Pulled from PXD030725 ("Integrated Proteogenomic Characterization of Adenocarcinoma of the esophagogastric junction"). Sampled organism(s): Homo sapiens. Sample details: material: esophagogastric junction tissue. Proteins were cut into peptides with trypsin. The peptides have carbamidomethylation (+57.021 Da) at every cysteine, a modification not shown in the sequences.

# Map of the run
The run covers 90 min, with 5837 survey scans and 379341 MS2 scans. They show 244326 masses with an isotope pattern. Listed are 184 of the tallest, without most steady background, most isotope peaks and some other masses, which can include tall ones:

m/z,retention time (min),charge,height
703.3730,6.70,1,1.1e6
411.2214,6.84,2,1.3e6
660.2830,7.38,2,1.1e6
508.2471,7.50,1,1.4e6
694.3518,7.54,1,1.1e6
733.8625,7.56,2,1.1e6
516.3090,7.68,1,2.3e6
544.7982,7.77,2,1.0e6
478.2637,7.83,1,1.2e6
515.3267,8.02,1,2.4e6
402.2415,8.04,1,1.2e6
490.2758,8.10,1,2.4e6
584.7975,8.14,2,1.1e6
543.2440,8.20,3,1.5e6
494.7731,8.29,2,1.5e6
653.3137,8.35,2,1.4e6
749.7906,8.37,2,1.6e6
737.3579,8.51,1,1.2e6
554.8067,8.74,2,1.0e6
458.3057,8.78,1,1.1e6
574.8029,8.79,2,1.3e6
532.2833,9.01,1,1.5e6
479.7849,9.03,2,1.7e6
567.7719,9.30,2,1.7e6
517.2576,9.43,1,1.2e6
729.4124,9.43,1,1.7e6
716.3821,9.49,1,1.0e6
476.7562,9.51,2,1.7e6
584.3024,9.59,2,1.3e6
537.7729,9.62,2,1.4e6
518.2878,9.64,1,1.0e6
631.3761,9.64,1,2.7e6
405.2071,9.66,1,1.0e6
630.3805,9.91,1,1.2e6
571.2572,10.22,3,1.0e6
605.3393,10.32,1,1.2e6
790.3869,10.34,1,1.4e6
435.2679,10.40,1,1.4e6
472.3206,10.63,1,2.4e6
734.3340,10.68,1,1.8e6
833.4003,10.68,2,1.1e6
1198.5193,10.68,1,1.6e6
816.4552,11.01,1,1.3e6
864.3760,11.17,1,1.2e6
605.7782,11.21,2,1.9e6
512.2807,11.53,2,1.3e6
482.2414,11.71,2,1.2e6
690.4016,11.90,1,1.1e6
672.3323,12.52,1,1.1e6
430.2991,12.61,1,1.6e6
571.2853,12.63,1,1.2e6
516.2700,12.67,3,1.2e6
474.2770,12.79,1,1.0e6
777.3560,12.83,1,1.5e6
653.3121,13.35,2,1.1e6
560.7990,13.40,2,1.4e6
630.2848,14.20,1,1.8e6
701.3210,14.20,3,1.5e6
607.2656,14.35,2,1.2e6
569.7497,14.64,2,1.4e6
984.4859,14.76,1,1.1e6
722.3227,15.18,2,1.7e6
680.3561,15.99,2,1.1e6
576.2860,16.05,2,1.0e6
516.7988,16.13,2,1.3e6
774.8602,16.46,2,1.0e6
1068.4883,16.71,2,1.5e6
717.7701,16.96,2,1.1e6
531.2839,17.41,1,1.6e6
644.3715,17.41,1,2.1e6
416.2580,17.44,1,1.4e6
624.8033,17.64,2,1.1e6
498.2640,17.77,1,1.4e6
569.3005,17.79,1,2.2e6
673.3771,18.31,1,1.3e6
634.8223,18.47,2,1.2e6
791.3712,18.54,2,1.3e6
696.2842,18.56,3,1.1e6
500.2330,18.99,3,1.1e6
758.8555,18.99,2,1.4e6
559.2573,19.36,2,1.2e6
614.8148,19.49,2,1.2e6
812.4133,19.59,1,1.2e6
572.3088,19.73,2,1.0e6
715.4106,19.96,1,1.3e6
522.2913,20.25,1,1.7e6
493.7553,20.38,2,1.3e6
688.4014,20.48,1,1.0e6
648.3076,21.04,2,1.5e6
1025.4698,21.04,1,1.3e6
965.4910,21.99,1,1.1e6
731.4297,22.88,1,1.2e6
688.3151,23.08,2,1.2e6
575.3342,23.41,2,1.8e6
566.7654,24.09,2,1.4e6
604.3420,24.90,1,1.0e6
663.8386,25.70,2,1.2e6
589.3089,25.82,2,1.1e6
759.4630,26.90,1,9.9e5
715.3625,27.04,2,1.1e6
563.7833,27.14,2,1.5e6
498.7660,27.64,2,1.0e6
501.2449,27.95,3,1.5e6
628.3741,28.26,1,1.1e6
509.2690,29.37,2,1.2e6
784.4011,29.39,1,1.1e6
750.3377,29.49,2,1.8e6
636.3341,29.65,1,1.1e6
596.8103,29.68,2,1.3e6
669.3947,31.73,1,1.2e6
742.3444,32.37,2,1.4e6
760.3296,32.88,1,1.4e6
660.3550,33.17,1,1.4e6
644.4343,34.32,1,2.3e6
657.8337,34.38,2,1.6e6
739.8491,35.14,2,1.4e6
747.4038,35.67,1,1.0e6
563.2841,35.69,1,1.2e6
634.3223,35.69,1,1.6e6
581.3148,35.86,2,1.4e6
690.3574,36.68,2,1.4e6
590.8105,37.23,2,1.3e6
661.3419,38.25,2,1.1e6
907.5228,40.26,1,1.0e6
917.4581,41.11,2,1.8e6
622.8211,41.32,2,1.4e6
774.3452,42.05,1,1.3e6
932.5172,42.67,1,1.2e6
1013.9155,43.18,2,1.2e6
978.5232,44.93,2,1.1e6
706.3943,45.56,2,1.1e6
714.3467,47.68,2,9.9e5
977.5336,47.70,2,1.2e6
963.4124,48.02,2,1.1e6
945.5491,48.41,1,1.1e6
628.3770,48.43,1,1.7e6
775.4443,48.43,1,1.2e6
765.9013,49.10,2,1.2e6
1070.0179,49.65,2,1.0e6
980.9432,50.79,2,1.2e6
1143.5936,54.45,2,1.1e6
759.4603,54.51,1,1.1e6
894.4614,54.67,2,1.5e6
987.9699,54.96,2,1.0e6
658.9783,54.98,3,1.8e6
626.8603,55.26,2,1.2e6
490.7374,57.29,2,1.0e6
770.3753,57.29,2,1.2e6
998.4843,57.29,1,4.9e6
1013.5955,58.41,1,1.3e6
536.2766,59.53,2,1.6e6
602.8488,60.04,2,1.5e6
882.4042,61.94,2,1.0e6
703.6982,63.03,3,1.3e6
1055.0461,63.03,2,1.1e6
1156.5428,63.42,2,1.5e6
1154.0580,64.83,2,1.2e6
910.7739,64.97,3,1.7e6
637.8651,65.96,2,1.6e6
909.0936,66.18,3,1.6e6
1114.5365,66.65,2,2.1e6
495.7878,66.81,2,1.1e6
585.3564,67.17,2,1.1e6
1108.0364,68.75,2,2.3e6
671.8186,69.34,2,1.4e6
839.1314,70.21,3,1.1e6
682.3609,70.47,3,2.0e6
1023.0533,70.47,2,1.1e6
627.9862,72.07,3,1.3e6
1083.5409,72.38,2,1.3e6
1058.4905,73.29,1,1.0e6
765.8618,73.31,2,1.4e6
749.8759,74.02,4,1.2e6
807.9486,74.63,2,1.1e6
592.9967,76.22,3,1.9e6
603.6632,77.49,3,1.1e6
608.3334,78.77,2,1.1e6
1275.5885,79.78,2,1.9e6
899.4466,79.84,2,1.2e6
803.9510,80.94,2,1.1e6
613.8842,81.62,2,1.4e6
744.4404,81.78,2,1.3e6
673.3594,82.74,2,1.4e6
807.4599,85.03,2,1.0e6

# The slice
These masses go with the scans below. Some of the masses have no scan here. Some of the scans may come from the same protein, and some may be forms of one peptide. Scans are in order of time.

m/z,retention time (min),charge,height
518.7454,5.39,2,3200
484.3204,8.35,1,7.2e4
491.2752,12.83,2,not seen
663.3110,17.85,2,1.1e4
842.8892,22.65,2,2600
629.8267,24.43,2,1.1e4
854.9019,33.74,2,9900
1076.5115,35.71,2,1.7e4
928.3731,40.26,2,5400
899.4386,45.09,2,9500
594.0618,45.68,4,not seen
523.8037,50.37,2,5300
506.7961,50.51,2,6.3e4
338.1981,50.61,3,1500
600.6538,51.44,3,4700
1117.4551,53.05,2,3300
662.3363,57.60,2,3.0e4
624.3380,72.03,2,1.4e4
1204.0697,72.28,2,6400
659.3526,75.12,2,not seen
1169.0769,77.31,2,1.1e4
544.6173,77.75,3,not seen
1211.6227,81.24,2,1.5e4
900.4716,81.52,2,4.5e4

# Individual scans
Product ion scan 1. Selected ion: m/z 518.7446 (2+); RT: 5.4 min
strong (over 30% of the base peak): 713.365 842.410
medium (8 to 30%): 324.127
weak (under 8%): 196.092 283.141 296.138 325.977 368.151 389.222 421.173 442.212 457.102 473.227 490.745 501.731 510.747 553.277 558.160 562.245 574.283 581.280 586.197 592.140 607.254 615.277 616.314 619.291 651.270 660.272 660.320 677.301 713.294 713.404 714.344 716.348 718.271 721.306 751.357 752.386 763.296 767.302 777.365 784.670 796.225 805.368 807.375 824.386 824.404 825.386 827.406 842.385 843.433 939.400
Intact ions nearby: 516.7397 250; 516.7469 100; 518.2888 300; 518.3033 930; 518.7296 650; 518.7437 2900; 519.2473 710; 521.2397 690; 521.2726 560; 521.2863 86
Peak annotations: {"y6": 616.314, "y7": 713.365, "y8": 842.410, "b3": 324.127, "b7": 677.301, "y8-H2O": 824.404, "y8-NH3": 825.386, "b7-NH3": 660.272, "a3": 296.138, "PGQ internal": 283.141}
Ranked matches:
1) GHEPGQAANR [probable]
Source protein: Exportin-4 (XPO4, Q9C0E2)

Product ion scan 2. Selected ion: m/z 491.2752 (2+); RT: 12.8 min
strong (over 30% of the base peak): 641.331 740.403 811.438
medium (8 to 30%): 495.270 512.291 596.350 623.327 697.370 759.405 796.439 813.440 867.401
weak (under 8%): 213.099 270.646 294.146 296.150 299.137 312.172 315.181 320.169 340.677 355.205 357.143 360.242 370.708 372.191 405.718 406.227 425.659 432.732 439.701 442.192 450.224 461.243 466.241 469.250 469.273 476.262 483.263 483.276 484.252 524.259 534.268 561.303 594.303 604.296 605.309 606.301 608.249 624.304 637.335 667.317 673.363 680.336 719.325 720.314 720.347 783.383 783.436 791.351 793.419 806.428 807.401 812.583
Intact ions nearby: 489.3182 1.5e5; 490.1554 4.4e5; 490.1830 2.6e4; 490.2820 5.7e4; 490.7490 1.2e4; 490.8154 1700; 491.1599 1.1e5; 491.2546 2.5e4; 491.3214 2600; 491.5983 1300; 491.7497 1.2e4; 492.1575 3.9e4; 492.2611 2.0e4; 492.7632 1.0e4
Peak annotations: {"y2": 312.172, "y4": 512.291, "y5": 641.331, "y6": 740.403, "y6++": 370.708, "y7": 811.438, "y7++": 406.227, "y4-NH3": 495.270, "y5-H2O": 623.327, "y5-NH3": 624.304, "y7-H2O": 793.419}
Ranked matches:
1) AVAVESIHR [probable]
Source protein: Protein MON2 homolog (MON2, Q7Z3U7)

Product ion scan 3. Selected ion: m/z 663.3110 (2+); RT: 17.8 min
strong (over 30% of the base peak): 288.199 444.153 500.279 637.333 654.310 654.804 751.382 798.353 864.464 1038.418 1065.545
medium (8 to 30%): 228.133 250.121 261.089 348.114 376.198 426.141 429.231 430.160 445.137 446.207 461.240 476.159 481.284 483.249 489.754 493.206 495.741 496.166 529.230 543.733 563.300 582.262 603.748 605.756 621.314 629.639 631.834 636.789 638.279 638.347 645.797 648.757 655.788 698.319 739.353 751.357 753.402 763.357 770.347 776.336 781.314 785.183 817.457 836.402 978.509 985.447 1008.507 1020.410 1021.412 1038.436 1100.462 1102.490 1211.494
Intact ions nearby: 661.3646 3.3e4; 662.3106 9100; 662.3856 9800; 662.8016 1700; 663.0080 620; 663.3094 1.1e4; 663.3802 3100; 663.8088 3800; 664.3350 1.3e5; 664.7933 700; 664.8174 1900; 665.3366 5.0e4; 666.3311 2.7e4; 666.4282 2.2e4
Peak annotations: {"y2": 288.199, "y4": 500.279, "y5": 637.333, "y6": 751.382, "y6++": 376.198, "y7": 864.464, "y8": 978.509, "y8++": 489.754, "y9": 1065.545, "b2": 261.089, "b9": 1038.436, "y4-NH3": 483.249, "b4-H2O": 444.153, "b4-NH3": 445.137, "b9-H2O": 1020.410, "b9-NH3": 1021.412, "prec-H2O++": 654.310, "prec-NH3++": 654.804, "NI internal": 228.133, "MSNI internal": 446.207}
Ranked matches:
1) EMSNINHPDIR [secure]
Source protein: Protein MON2 homolog (MON2, Q7Z3U7)

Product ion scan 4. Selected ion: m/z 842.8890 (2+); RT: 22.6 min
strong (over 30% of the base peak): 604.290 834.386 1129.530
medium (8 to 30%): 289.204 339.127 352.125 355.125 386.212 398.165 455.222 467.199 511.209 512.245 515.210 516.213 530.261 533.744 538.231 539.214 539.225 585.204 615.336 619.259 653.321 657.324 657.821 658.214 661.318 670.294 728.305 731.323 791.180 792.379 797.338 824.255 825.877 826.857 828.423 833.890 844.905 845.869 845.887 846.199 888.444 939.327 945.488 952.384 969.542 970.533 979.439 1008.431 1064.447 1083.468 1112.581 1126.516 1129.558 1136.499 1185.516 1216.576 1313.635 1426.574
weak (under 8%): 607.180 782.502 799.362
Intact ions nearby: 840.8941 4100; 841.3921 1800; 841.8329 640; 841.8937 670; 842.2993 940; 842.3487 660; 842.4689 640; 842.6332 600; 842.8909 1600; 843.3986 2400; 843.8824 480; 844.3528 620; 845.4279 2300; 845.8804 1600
Peak annotations: {"y6": 604.290, "y7": 661.318, "y9": 888.444, "y12": 1129.558, "y13": 1216.576, "y14": 1313.635, "y14++": 657.324, "b8": 797.338, "b3-NH3": 355.125, "b5-H2O": 538.231, "b5-NH3": 539.214, "b11-NH3": 1064.447, "prec-H2O++": 833.890, "prec-NH3++": 834.386}
Ranked matches:
1) QQDPSPGSNLGGGDDLK [probable]
Source protein: Isoform 2 of Core-binding factor subunit beta (CBFB, Q13951-2)

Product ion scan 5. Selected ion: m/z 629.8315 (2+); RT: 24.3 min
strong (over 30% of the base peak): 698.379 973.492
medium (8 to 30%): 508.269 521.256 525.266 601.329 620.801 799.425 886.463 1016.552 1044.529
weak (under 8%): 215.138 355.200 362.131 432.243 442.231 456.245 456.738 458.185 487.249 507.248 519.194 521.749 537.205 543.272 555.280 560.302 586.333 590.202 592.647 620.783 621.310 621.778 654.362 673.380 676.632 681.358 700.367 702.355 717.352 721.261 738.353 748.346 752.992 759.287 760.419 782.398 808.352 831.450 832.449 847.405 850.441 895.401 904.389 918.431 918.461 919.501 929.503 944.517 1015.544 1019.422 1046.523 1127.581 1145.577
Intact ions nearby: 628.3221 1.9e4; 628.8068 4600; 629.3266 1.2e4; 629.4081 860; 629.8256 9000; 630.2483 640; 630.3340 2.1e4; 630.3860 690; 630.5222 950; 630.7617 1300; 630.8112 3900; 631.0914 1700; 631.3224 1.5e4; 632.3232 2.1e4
Peak annotations: {"y5": 601.329, "y6": 698.379, "y7": 799.425, "y8": 886.463, "y9": 973.492, "y9++": 487.249, "y10": 1044.529, "y11": 1145.577, "b2": 215.138, "y6-NH3": 681.358, "y7-NH3": 782.398, "b4-H2O": 355.200, "b5-H2O": 442.231, "b6-H2O": 543.272}
Ranked matches:
1) LTASSTPPTLDR [secure]
Source protein: Exportin-4 (XPO4, Q9C0E2)

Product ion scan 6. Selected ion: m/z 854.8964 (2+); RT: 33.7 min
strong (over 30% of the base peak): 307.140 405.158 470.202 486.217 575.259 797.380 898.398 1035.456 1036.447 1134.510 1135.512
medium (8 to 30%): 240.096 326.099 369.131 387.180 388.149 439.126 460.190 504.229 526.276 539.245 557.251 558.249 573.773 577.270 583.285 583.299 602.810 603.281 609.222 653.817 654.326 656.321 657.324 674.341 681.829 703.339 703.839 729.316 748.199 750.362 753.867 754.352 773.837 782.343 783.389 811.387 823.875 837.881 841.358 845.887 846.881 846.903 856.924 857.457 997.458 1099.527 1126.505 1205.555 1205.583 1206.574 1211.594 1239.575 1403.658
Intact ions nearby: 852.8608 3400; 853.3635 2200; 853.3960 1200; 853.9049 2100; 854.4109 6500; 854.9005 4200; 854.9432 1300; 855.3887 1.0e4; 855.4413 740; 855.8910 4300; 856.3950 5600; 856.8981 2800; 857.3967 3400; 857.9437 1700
Peak annotations: {"y6": 674.341, "y11": 1205.555, "y11++": 603.281, "y12++": 653.817, "b5": 504.229, "b6": 575.259, "b10": 1035.456, "b11": 1134.510, "y5-NH3": 558.249, "y6-NH3": 657.324, "b5-H2O": 486.217, "b6-H2O": 557.251, "b8-H2O": 729.316, "prec-H2O++": 845.887, "b11 M+1": 1135.512}
Ranked matches:
1) ISSDTADGKCVQEGNK [probable]
Source protein: Zinc finger protein 507 (ZNF507, Q8TCN5)

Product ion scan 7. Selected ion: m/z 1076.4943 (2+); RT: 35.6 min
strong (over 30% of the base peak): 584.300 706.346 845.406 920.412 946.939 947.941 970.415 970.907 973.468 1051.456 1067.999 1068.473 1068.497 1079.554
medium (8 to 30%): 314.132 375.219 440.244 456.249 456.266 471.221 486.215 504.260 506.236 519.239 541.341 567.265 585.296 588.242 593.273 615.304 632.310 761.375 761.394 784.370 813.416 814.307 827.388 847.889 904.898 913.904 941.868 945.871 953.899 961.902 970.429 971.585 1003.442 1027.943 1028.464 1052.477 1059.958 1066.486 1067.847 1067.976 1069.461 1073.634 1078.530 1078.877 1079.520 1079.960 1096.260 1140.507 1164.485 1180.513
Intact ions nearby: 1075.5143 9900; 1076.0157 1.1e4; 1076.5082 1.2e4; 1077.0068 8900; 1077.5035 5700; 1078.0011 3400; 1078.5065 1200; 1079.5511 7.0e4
Peak annotations: {"y3": 375.219, "y4": 504.260, "y5": 632.310, "y7": 920.412, "y8": 1051.456, "y15++": 970.415, "b5": 584.300, "b7": 845.406, "b8": 973.468, "y5-NH3": 615.304, "y14-NH3++": 904.898, "y15-NH3++": 961.902, "b5-NH3": 567.265, "b7-H2O": 827.388, "prec-NH3++": 1067.976, "QEEV internal": 486.215, "prec-NH3++ M+1": 1068.473}
Ranked matches:
1) VINQENFQQMCQQEEVK [secure]
Source protein: Exportin-4 (XPO4, Q9C0E2)

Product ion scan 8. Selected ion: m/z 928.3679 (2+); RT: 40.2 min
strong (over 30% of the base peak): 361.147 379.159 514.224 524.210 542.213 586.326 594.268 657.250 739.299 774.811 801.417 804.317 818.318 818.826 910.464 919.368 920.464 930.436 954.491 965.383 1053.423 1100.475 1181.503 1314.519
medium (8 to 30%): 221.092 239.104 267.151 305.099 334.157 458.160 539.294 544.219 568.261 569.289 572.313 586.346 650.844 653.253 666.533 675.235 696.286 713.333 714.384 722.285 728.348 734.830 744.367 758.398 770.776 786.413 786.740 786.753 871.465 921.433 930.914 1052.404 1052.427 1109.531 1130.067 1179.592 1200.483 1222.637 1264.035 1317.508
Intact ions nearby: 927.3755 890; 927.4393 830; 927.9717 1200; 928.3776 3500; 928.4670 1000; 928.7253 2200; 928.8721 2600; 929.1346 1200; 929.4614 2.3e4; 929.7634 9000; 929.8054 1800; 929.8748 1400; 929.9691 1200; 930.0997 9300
Peak annotations: {"y8": 965.383, "y9": 1052.427, "y11": 1314.519, "y12++": 739.299, "y13++": 774.811, "y14++": 818.318, "b2": 221.092, "b4": 379.159, "b6": 657.250, "b7": 804.317, "b4-H2O": 361.147, "b5-H2O": 524.210, "prec-H2O++": 919.368, "y14++ M+1": 818.826}
Ranked matches:
1) GYSAYDFSDQEDEMAK [probable]
Source protein: Cathepsin O (CTSO, P43234)

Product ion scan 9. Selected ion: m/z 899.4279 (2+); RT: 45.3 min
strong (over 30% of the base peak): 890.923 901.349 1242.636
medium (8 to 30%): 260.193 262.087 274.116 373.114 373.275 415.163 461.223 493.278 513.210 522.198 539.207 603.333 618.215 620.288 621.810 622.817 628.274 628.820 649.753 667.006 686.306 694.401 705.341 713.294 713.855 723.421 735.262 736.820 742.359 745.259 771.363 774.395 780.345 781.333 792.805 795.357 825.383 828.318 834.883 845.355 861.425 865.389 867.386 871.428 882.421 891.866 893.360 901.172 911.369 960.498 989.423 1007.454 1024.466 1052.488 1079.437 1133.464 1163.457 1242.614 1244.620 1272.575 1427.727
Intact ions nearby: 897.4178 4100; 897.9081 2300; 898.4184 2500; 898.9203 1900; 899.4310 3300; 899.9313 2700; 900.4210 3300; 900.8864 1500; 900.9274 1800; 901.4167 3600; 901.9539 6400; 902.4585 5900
Relative to scan 4, the neutral mass is about 113.08 Da heavier. Shifted by that mass, divided by the ion's charge: that scan's y7 to 774.395 (y8 here), y12 to 1242.636 (y13 here), y14++ to 713.855 (y15++ here).
Peak annotations: {"y2": 260.193, "y3": 373.275, "y5": 603.333, "y8": 774.395, "y13": 1242.636, "y13++": 621.810, "y15++": 713.855, "y16++": 771.363, "b9": 911.369, "b10": 1024.466, "y15-NH3++": 705.341, "b5-NH3": 539.207, "b9-H2O": 893.360, "b10-NH3": 1007.454, "b17-NH3++": 825.383, "prec-NH3++": 890.923}
Ranked matches:
1) QQDPSPGSNLGGGDDLKL [probable]
Source protein: Isoform 2 of Core-binding factor subunit beta (CBFB, Q13951-2)

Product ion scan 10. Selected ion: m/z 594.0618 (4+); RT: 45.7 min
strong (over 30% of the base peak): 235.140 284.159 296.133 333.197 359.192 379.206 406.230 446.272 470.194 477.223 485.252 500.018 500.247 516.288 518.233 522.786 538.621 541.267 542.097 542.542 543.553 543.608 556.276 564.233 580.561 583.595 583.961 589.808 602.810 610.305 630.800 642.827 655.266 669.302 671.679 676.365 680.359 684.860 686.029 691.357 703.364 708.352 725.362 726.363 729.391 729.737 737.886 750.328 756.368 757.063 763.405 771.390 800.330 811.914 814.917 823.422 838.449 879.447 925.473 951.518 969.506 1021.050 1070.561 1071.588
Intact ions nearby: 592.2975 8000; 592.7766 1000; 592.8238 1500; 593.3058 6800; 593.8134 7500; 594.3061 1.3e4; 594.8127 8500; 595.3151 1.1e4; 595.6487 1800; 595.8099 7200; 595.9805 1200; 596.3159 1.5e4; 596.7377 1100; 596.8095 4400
Peak annotations: {"y2": 333.197, "y3": 446.272, "y8": 1070.561, "y18+++": 691.357, "b4": 359.192, "b8": 725.362, "b9": 838.449, "b10": 951.518, "b17+++": 610.305, "b19++": 1021.050, "y11-NH3++": 703.364, "b3-H2O": 284.159, "prec-NH3++++": 589.808, "HGT internal": 296.133, "LQH internal": 379.206}
Ranked matches:
1) STIGAHGTLLQHSTWHTVIWK [uncertain]
Source protein: Protein MON2 homolog (MON2, Q7Z3U7), if the peptide is right

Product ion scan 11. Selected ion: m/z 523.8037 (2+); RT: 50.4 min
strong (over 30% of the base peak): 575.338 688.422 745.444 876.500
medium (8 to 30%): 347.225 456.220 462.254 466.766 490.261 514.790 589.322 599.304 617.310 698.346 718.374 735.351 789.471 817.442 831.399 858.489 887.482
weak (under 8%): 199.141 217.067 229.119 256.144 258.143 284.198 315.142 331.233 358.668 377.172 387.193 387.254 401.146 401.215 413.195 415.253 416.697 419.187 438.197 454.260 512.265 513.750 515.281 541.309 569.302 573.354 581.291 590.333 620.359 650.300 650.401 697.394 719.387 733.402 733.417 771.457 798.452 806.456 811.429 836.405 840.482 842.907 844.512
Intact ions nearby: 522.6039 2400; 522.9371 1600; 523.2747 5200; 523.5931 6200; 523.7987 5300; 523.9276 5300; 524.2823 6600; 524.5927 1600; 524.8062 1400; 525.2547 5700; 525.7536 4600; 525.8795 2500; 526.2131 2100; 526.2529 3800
Peak annotations: {"y3": 347.225, "y4": 462.254, "y5": 575.338, "y6": 688.422, "y7": 789.471, "y8": 876.500, "b3": 258.143, "y7-H2O": 771.457, "y8-H2O": 858.489, "b5-H2O": 454.260, "STLI internal": 415.253}
Ranked matches:
1) AVSTLIDSLK [secure]
Source protein: Protein MON2 homolog (MON2, Q7Z3U7)

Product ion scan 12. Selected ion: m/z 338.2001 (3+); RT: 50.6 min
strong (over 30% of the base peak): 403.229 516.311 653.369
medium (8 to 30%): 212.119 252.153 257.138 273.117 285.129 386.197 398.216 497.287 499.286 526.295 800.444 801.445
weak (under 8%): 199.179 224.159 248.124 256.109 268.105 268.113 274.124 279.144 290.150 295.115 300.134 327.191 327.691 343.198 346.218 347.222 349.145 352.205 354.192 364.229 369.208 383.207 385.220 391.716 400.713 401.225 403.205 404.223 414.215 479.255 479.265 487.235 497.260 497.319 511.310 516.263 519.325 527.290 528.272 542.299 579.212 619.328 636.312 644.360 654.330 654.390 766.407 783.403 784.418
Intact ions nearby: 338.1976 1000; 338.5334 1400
Peak annotations: {"y2": 290.150, "y3": 403.229, "y4": 516.311, "y5": 653.369, "y5++": 327.191, "y6": 800.444, "b4": 497.287, "y2-NH3": 273.117, "y3-H2O": 385.220, "y3-NH3": 386.197, "y4-NH3": 499.286, "y6-NH3": 783.403, "y6-H2O++": 391.716, "LFH internal": 398.216}
Ranked matches:
1) VLFHLLDR [secure]
Source protein: Protein MON2 homolog (MON2, Q7Z3U7)

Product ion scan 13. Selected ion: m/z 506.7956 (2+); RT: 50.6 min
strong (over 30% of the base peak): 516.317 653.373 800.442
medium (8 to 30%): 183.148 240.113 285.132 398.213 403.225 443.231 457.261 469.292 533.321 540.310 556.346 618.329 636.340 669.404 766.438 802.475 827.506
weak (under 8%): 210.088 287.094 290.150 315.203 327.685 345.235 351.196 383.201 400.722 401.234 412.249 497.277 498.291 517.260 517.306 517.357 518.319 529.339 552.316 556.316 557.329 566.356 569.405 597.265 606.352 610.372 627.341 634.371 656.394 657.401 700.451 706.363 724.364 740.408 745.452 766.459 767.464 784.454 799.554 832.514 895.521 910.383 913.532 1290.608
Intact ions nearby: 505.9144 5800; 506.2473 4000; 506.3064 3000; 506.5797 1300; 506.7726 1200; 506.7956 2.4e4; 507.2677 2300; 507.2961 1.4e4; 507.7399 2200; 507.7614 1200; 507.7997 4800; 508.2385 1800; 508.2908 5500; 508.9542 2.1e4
Same neutral mass as scan 12, at another charge and at about the same time. Shared peaks include scan 12's b4, y2, y3, y4, y5 and y6.
Peak annotations: {"y2": 290.150, "y3": 403.225, "y4": 516.317, "y5": 653.373, "y6": 800.442, "y6++": 400.722, "y7": 913.532, "y7++": 457.261, "b4": 497.277, "b5": 610.372, "y5-NH3": 636.340, "y7-H2O": 895.521, "a4": 469.292, "prec-NH3++": 498.291}
Ranked matches:
1) VLFHLLDR [secure]
Source protein: Protein MON2 homolog (MON2, Q7Z3U7)

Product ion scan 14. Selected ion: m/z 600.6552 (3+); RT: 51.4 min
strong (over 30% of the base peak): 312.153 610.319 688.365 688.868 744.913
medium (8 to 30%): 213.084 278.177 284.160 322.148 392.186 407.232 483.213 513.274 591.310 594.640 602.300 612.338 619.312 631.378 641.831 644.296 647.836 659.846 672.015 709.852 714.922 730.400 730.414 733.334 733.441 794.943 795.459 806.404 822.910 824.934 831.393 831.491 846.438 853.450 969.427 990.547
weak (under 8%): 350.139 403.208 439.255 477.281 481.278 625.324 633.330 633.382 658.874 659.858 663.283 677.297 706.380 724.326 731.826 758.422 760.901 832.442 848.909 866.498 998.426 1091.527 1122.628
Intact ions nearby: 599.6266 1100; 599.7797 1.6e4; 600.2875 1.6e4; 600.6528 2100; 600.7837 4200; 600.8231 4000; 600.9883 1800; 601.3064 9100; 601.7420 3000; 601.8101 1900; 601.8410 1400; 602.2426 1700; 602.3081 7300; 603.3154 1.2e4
Peak annotations: none made
Ranked matches: not identified

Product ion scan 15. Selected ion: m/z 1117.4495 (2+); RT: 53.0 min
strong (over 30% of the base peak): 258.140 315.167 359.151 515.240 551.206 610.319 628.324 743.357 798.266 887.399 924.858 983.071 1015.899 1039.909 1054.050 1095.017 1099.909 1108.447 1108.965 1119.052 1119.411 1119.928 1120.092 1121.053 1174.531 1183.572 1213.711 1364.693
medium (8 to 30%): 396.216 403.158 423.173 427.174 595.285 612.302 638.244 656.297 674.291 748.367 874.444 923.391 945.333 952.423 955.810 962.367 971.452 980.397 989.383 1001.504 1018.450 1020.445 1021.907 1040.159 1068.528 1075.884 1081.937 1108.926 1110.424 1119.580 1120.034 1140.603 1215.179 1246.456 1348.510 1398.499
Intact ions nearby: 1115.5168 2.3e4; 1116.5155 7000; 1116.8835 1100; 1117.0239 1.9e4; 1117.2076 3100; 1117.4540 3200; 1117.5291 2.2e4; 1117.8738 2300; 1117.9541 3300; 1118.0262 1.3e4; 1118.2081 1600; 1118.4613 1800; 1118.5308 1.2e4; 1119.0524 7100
Peak annotations: {"y4": 551.206, "y5": 638.244, "y6": 798.266, "y7": 945.333, "b3": 258.140, "b5": 515.240, "b6": 628.324, "b7": 743.357, "b9": 887.399, "b11": 1174.531, "b6-H2O": 610.319, "prec-H2O++": 1108.447, "prec-NH3++": 1108.926, "TEQ internal": 359.151, "TWD internal": 403.158}
Ranked matches:
1) GVTEQLDGSTWDFCSEDCK [secure]
Source protein: Zinc finger MYM-type protein 3 (ZMYM3, Q14202)

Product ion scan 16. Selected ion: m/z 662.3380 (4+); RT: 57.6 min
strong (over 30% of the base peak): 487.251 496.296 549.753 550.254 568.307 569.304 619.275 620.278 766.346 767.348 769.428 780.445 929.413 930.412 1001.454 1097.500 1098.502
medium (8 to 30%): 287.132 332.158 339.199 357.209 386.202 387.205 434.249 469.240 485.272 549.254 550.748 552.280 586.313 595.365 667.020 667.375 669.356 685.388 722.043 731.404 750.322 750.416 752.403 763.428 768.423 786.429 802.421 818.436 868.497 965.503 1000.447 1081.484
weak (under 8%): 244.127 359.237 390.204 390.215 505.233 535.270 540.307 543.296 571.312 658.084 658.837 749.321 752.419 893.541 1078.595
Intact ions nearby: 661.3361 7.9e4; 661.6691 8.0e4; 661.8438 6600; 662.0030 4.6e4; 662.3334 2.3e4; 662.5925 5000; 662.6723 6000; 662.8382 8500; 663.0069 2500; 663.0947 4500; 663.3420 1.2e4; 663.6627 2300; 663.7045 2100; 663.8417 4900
Peak annotations: none made
Ranked matches: unidentified
A peptide near this m/z would explain some peaks: TVTNAVVTVPAYFNDSQR, charge 3, m/z 661.33; its peaks: b5 487.251, y4 505.233, y5 619.275, b7 685.388, y6 766.346, y7 929.413, y8 1000.447, y9 1097.500

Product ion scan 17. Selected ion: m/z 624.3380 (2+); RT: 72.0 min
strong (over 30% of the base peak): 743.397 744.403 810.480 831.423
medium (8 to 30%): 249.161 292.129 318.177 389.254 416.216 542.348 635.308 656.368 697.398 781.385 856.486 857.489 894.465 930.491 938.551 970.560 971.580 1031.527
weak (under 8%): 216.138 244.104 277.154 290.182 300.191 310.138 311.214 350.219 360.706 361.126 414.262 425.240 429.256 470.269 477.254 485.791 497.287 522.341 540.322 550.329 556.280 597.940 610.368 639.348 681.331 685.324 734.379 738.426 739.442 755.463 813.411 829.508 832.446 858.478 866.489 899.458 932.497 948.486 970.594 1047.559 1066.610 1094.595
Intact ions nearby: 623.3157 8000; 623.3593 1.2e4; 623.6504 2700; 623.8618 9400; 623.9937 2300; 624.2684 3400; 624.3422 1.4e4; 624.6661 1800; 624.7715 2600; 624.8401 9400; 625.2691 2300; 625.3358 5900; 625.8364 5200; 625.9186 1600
Peak annotations: {"y2": 310.138, "y7": 948.486, "y8": 1047.559, "b3": 300.191, "b5": 550.329, "b6": 697.398, "b7": 810.480, "b8": 938.551, "b9": 1066.610, "y2-H2O": 292.129, "y5-NH3": 681.331}
Ranked matches:
1) SLVLHFLQQY [probable]
Source protein: Nuclear RNA export factor 1 (NXF1, Q9UBU9)

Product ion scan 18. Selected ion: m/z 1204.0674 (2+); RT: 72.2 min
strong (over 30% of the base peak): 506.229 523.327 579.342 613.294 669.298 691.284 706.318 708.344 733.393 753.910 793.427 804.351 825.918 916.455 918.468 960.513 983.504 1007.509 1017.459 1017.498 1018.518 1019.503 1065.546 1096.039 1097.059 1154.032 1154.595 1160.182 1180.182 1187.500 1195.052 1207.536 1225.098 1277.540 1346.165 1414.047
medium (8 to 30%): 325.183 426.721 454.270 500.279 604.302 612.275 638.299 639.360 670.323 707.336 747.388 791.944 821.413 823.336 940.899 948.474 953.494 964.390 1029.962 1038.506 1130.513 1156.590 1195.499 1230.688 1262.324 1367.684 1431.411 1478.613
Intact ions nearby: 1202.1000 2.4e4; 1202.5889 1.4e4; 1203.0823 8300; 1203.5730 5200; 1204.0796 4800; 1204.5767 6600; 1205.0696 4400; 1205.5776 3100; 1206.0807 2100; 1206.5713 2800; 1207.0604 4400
Peak annotations: {"y6": 706.318, "y8": 916.455, "y9": 1017.498, "b6": 691.284, "b7": 804.351, "b8": 964.390, "b11": 1277.540, "prec-H2O++": 1195.052}
Ranked matches:
1) SSEVCQLCLEALTPLAEQCAK [favoured]
Source protein: Exportin-4 (XPO4, Q9C0E2), if the peptide is right

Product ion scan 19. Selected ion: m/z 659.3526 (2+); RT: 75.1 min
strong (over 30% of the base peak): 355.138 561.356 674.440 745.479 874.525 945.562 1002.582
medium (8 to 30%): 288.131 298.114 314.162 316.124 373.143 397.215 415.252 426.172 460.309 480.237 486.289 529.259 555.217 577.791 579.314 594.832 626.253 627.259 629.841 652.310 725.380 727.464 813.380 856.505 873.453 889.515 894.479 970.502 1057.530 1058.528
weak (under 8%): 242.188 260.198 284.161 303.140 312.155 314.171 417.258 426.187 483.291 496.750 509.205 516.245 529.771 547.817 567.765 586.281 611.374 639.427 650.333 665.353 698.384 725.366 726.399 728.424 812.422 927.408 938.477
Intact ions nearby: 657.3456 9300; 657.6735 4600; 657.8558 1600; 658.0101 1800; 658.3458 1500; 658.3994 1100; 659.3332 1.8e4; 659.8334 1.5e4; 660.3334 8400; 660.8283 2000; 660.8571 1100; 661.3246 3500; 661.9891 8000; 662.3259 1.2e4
Peak annotations: {"y2": 260.198, "y4": 460.309, "y5": 561.356, "y6": 674.440, "y7": 745.479, "y8": 874.525, "y9": 945.562, "y10": 1002.582, "y11++": 594.832, "b2": 316.124, "b10": 1058.528, "y7-H2O": 727.464, "y8-H2O": 856.505, "b2-H2O": 298.114, "b3-H2O": 355.138, "b4-H2O": 426.172, "b5-H2O": 555.217, "b6-H2O": 626.253, "b9-H2O": 927.408, "a2": 288.131, "EAL internal": 314.171, "LTSL internal": 415.252}
Ranked matches:
1) EWGAEALTSLIK [secure]
Source protein: Protein MON2 homolog (MON2, Q7Z3U7)
Probably mixed in: YPSPFFVFGEK, charge 2, m/z 659.33; its peaks: y5 579.314, y7 873.453, y8 970.502, y9 1057.530

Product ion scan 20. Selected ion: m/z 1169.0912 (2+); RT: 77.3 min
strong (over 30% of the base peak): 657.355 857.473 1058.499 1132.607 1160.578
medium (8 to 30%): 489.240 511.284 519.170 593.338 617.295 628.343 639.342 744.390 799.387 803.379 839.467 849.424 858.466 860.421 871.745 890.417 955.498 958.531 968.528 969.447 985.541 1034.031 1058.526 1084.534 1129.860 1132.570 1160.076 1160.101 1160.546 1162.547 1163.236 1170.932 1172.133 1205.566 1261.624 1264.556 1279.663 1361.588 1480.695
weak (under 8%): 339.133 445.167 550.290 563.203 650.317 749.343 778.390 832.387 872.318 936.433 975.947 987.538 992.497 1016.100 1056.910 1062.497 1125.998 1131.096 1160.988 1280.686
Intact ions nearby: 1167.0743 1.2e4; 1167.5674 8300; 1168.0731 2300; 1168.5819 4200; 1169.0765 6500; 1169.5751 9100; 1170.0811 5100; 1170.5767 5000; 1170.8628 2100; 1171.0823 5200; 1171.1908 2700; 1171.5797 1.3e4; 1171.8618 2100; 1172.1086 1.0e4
Peak annotations: {"y4": 489.240, "y5": 617.295, "y6": 803.379, "y7": 890.417, "y9": 1058.499, "y10": 1205.566, "y12": 1480.695, "b7": 657.355, "b8": 744.390, "b9": 857.473, "b10": 985.541, "b11": 1132.607, "b12": 1279.663, "y14-NH3++": 832.387, "b7-H2O": 639.342, "b9-H2O": 839.467, "prec-H2O++": 1160.076, "prec-NH3++": 1160.578}
Ranked matches:
1) VATGTNLSLQFFPASWQGEQR [secure]
Source protein: Isoform 2 of Core-binding factor subunit beta (CBFB, Q13951-2) (or a close relative)

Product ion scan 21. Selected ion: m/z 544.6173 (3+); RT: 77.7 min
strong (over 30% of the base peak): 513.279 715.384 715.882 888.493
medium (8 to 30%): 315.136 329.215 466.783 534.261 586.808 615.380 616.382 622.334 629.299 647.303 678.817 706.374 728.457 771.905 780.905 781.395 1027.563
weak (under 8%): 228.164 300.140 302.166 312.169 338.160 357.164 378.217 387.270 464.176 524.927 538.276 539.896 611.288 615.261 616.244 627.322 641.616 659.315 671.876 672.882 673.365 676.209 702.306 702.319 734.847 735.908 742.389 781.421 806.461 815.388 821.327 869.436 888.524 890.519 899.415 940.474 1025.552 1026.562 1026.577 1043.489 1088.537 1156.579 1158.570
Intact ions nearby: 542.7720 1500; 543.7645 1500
Peak annotations: {"y3": 387.270, "y5": 615.380, "y6": 728.457, "y7": 888.493, "y8": 1025.552, "y8++": 513.279, "y9++": 586.808, "y10++": 622.334, "y11++": 671.876, "y12++": 715.384, "y13++": 780.905, "y12-H2O++": 706.374, "y13-H2O++": 771.905, "y12++ M+1": 715.882, "y8 M+1": 1026.562}
Ranked matches:
1) AMSVAFHCLLDLVR [secure]
Source protein: Protein MON2 homolog (MON2, Q7Z3U7)

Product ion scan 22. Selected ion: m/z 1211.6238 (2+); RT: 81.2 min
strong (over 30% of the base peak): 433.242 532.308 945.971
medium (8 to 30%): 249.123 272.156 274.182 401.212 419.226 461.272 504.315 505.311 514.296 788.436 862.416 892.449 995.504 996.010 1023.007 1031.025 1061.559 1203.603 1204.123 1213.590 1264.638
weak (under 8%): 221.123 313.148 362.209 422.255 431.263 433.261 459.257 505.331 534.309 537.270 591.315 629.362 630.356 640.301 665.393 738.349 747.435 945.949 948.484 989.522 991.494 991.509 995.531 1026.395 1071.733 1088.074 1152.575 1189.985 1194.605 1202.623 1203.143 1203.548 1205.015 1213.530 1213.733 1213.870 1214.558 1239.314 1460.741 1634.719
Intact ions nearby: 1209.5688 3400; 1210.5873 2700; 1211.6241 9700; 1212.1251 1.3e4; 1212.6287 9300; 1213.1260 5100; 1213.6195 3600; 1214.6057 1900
Peak annotations: {"y7": 892.449, "y8": 991.509, "y10": 1264.638, "y17++": 945.971, "y18++": 995.504, "y19++": 1031.025, "b2": 249.123, "b3": 362.209, "b4": 433.242, "b5": 532.308, "b6": 629.362, "y21-NH3++": 1152.575, "b5-H2O": 514.296, "a5": 504.315, "prec-H2O++": 1202.623, "FIAV internal": 431.263, "y18++ M+1": 996.010}
Ranked matches:
1) TFIAVPASNSGLCIVNDELFVR [probable]
Source protein: Nuclear RNA export factor 1 (NXF1, Q9UBU9)

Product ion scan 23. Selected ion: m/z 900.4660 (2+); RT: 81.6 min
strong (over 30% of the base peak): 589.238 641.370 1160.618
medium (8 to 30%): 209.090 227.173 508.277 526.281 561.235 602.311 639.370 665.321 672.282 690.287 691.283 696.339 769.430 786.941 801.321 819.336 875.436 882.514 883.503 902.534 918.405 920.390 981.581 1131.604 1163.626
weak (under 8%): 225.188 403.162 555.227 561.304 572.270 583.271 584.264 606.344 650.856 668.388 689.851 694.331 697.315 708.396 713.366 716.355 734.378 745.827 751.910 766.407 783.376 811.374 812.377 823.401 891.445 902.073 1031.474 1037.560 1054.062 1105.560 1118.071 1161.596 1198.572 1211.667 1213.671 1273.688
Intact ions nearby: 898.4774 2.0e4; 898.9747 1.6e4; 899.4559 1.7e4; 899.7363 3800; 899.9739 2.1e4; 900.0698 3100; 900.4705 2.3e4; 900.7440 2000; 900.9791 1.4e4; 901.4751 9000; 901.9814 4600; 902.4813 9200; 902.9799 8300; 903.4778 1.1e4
Peak annotations: {"y5": 641.370, "y6": 769.430, "y7": 882.514, "y8": 981.581, "y10": 1211.667, "y10++": 606.344, "b3": 403.162, "b4": 589.238, "b5": 690.287, "b6": 819.336, "b7": 918.405, "b8": 1031.474, "b5-H2O": 672.282, "b6-H2O": 801.321, "prec-H2O++": 891.445}
Ranked matches:
1) [Gln->pyro-Glu]-QQYWTEVLQPLQQR [probable]
Source protein: Exportin-4 (XPO4, Q9C0E2)

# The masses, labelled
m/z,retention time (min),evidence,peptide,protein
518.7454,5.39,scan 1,GHEPGQAANR,XPO4
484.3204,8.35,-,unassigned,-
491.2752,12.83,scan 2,AVAVESIHR,MON2
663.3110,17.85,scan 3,EMSNINHPDIR,MON2
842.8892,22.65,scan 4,QQDPSPGSNLGGGDDLK,CBFB
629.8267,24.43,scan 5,LTASSTPPTLDR,XPO4
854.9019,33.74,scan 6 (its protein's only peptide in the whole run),ISSDTADGKCVQEGNK,ZNF507 (rests on one peptide)
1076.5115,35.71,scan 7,VINQENFQQMCQQEEVK,XPO4
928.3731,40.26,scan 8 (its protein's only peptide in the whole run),GYSAYDFSDQEDEMAK,CTSO (rests on one peptide)
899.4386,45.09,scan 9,QQDPSPGSNLGGGDDLKL,CBFB
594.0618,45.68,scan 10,STIGAHGTLLQHSTWHTVIWK (only a guess),"MON2, if the peptide is right"
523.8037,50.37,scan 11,AVSTLIDSLK,MON2
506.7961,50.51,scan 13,VLFHLLDR,MON2
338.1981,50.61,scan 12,VLFHLLDR,MON2
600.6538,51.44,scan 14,unassigned,-
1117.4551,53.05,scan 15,GVTEQLDGSTWDFCSEDCK,ZMYM3
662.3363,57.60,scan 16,unassigned,-
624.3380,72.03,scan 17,SLVLHFLQQY,NXF1
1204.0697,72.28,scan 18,SSEVCQLCLEALTPLAEQCAK (uncertain),"XPO4, if the peptide is right"
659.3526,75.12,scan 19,EWGAEALTSLIK,MON2
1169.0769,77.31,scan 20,VATGTNLSLQFFPASWQGEQR,CBFB (or a close relative)
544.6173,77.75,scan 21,AMSVAFHCLLDLVR,MON2
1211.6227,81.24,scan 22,TFIAVPASNSGLCIVNDELFVR,NXF1
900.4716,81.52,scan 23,[Gln->pyro-Glu]-QQYWTEVLQPLQQR,XPO4

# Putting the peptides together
- Scans 1, 5, 7 and 23: 4 peptides of Exportin-4 (XPO4, Q9C0E2). These scans cover residues 769-782, 786-802, 938-947 and 1116-1127 of its 1151 residues. Scan 18 may belong here too.
- Scans 2, 3, 11, 12, 13, 19 and 21: 6 peptides of Protein MON2 homolog (MON2, Q7Z3U7). These scans cover residues 353-361, 484-497, 833-844, 871-881, 1071-1078 and 1648-1657 of its 1717 residues. Scan 10 may belong here too.
- Scans 4, 9 and 20: 3 peptides of Isoform 2 of Core-binding factor subunit beta (CBFB, Q13951-2). These scans cover residues 58-78 and 169-186 of its 187 residues. 1 of the peptides could also come from a close relative.
- Scans 17 and 22: 2 peptides of Nuclear RNA export factor 1 (NXF1, Q9UBU9). These scans cover residues 385-394 and 516-537 of its 619 residues.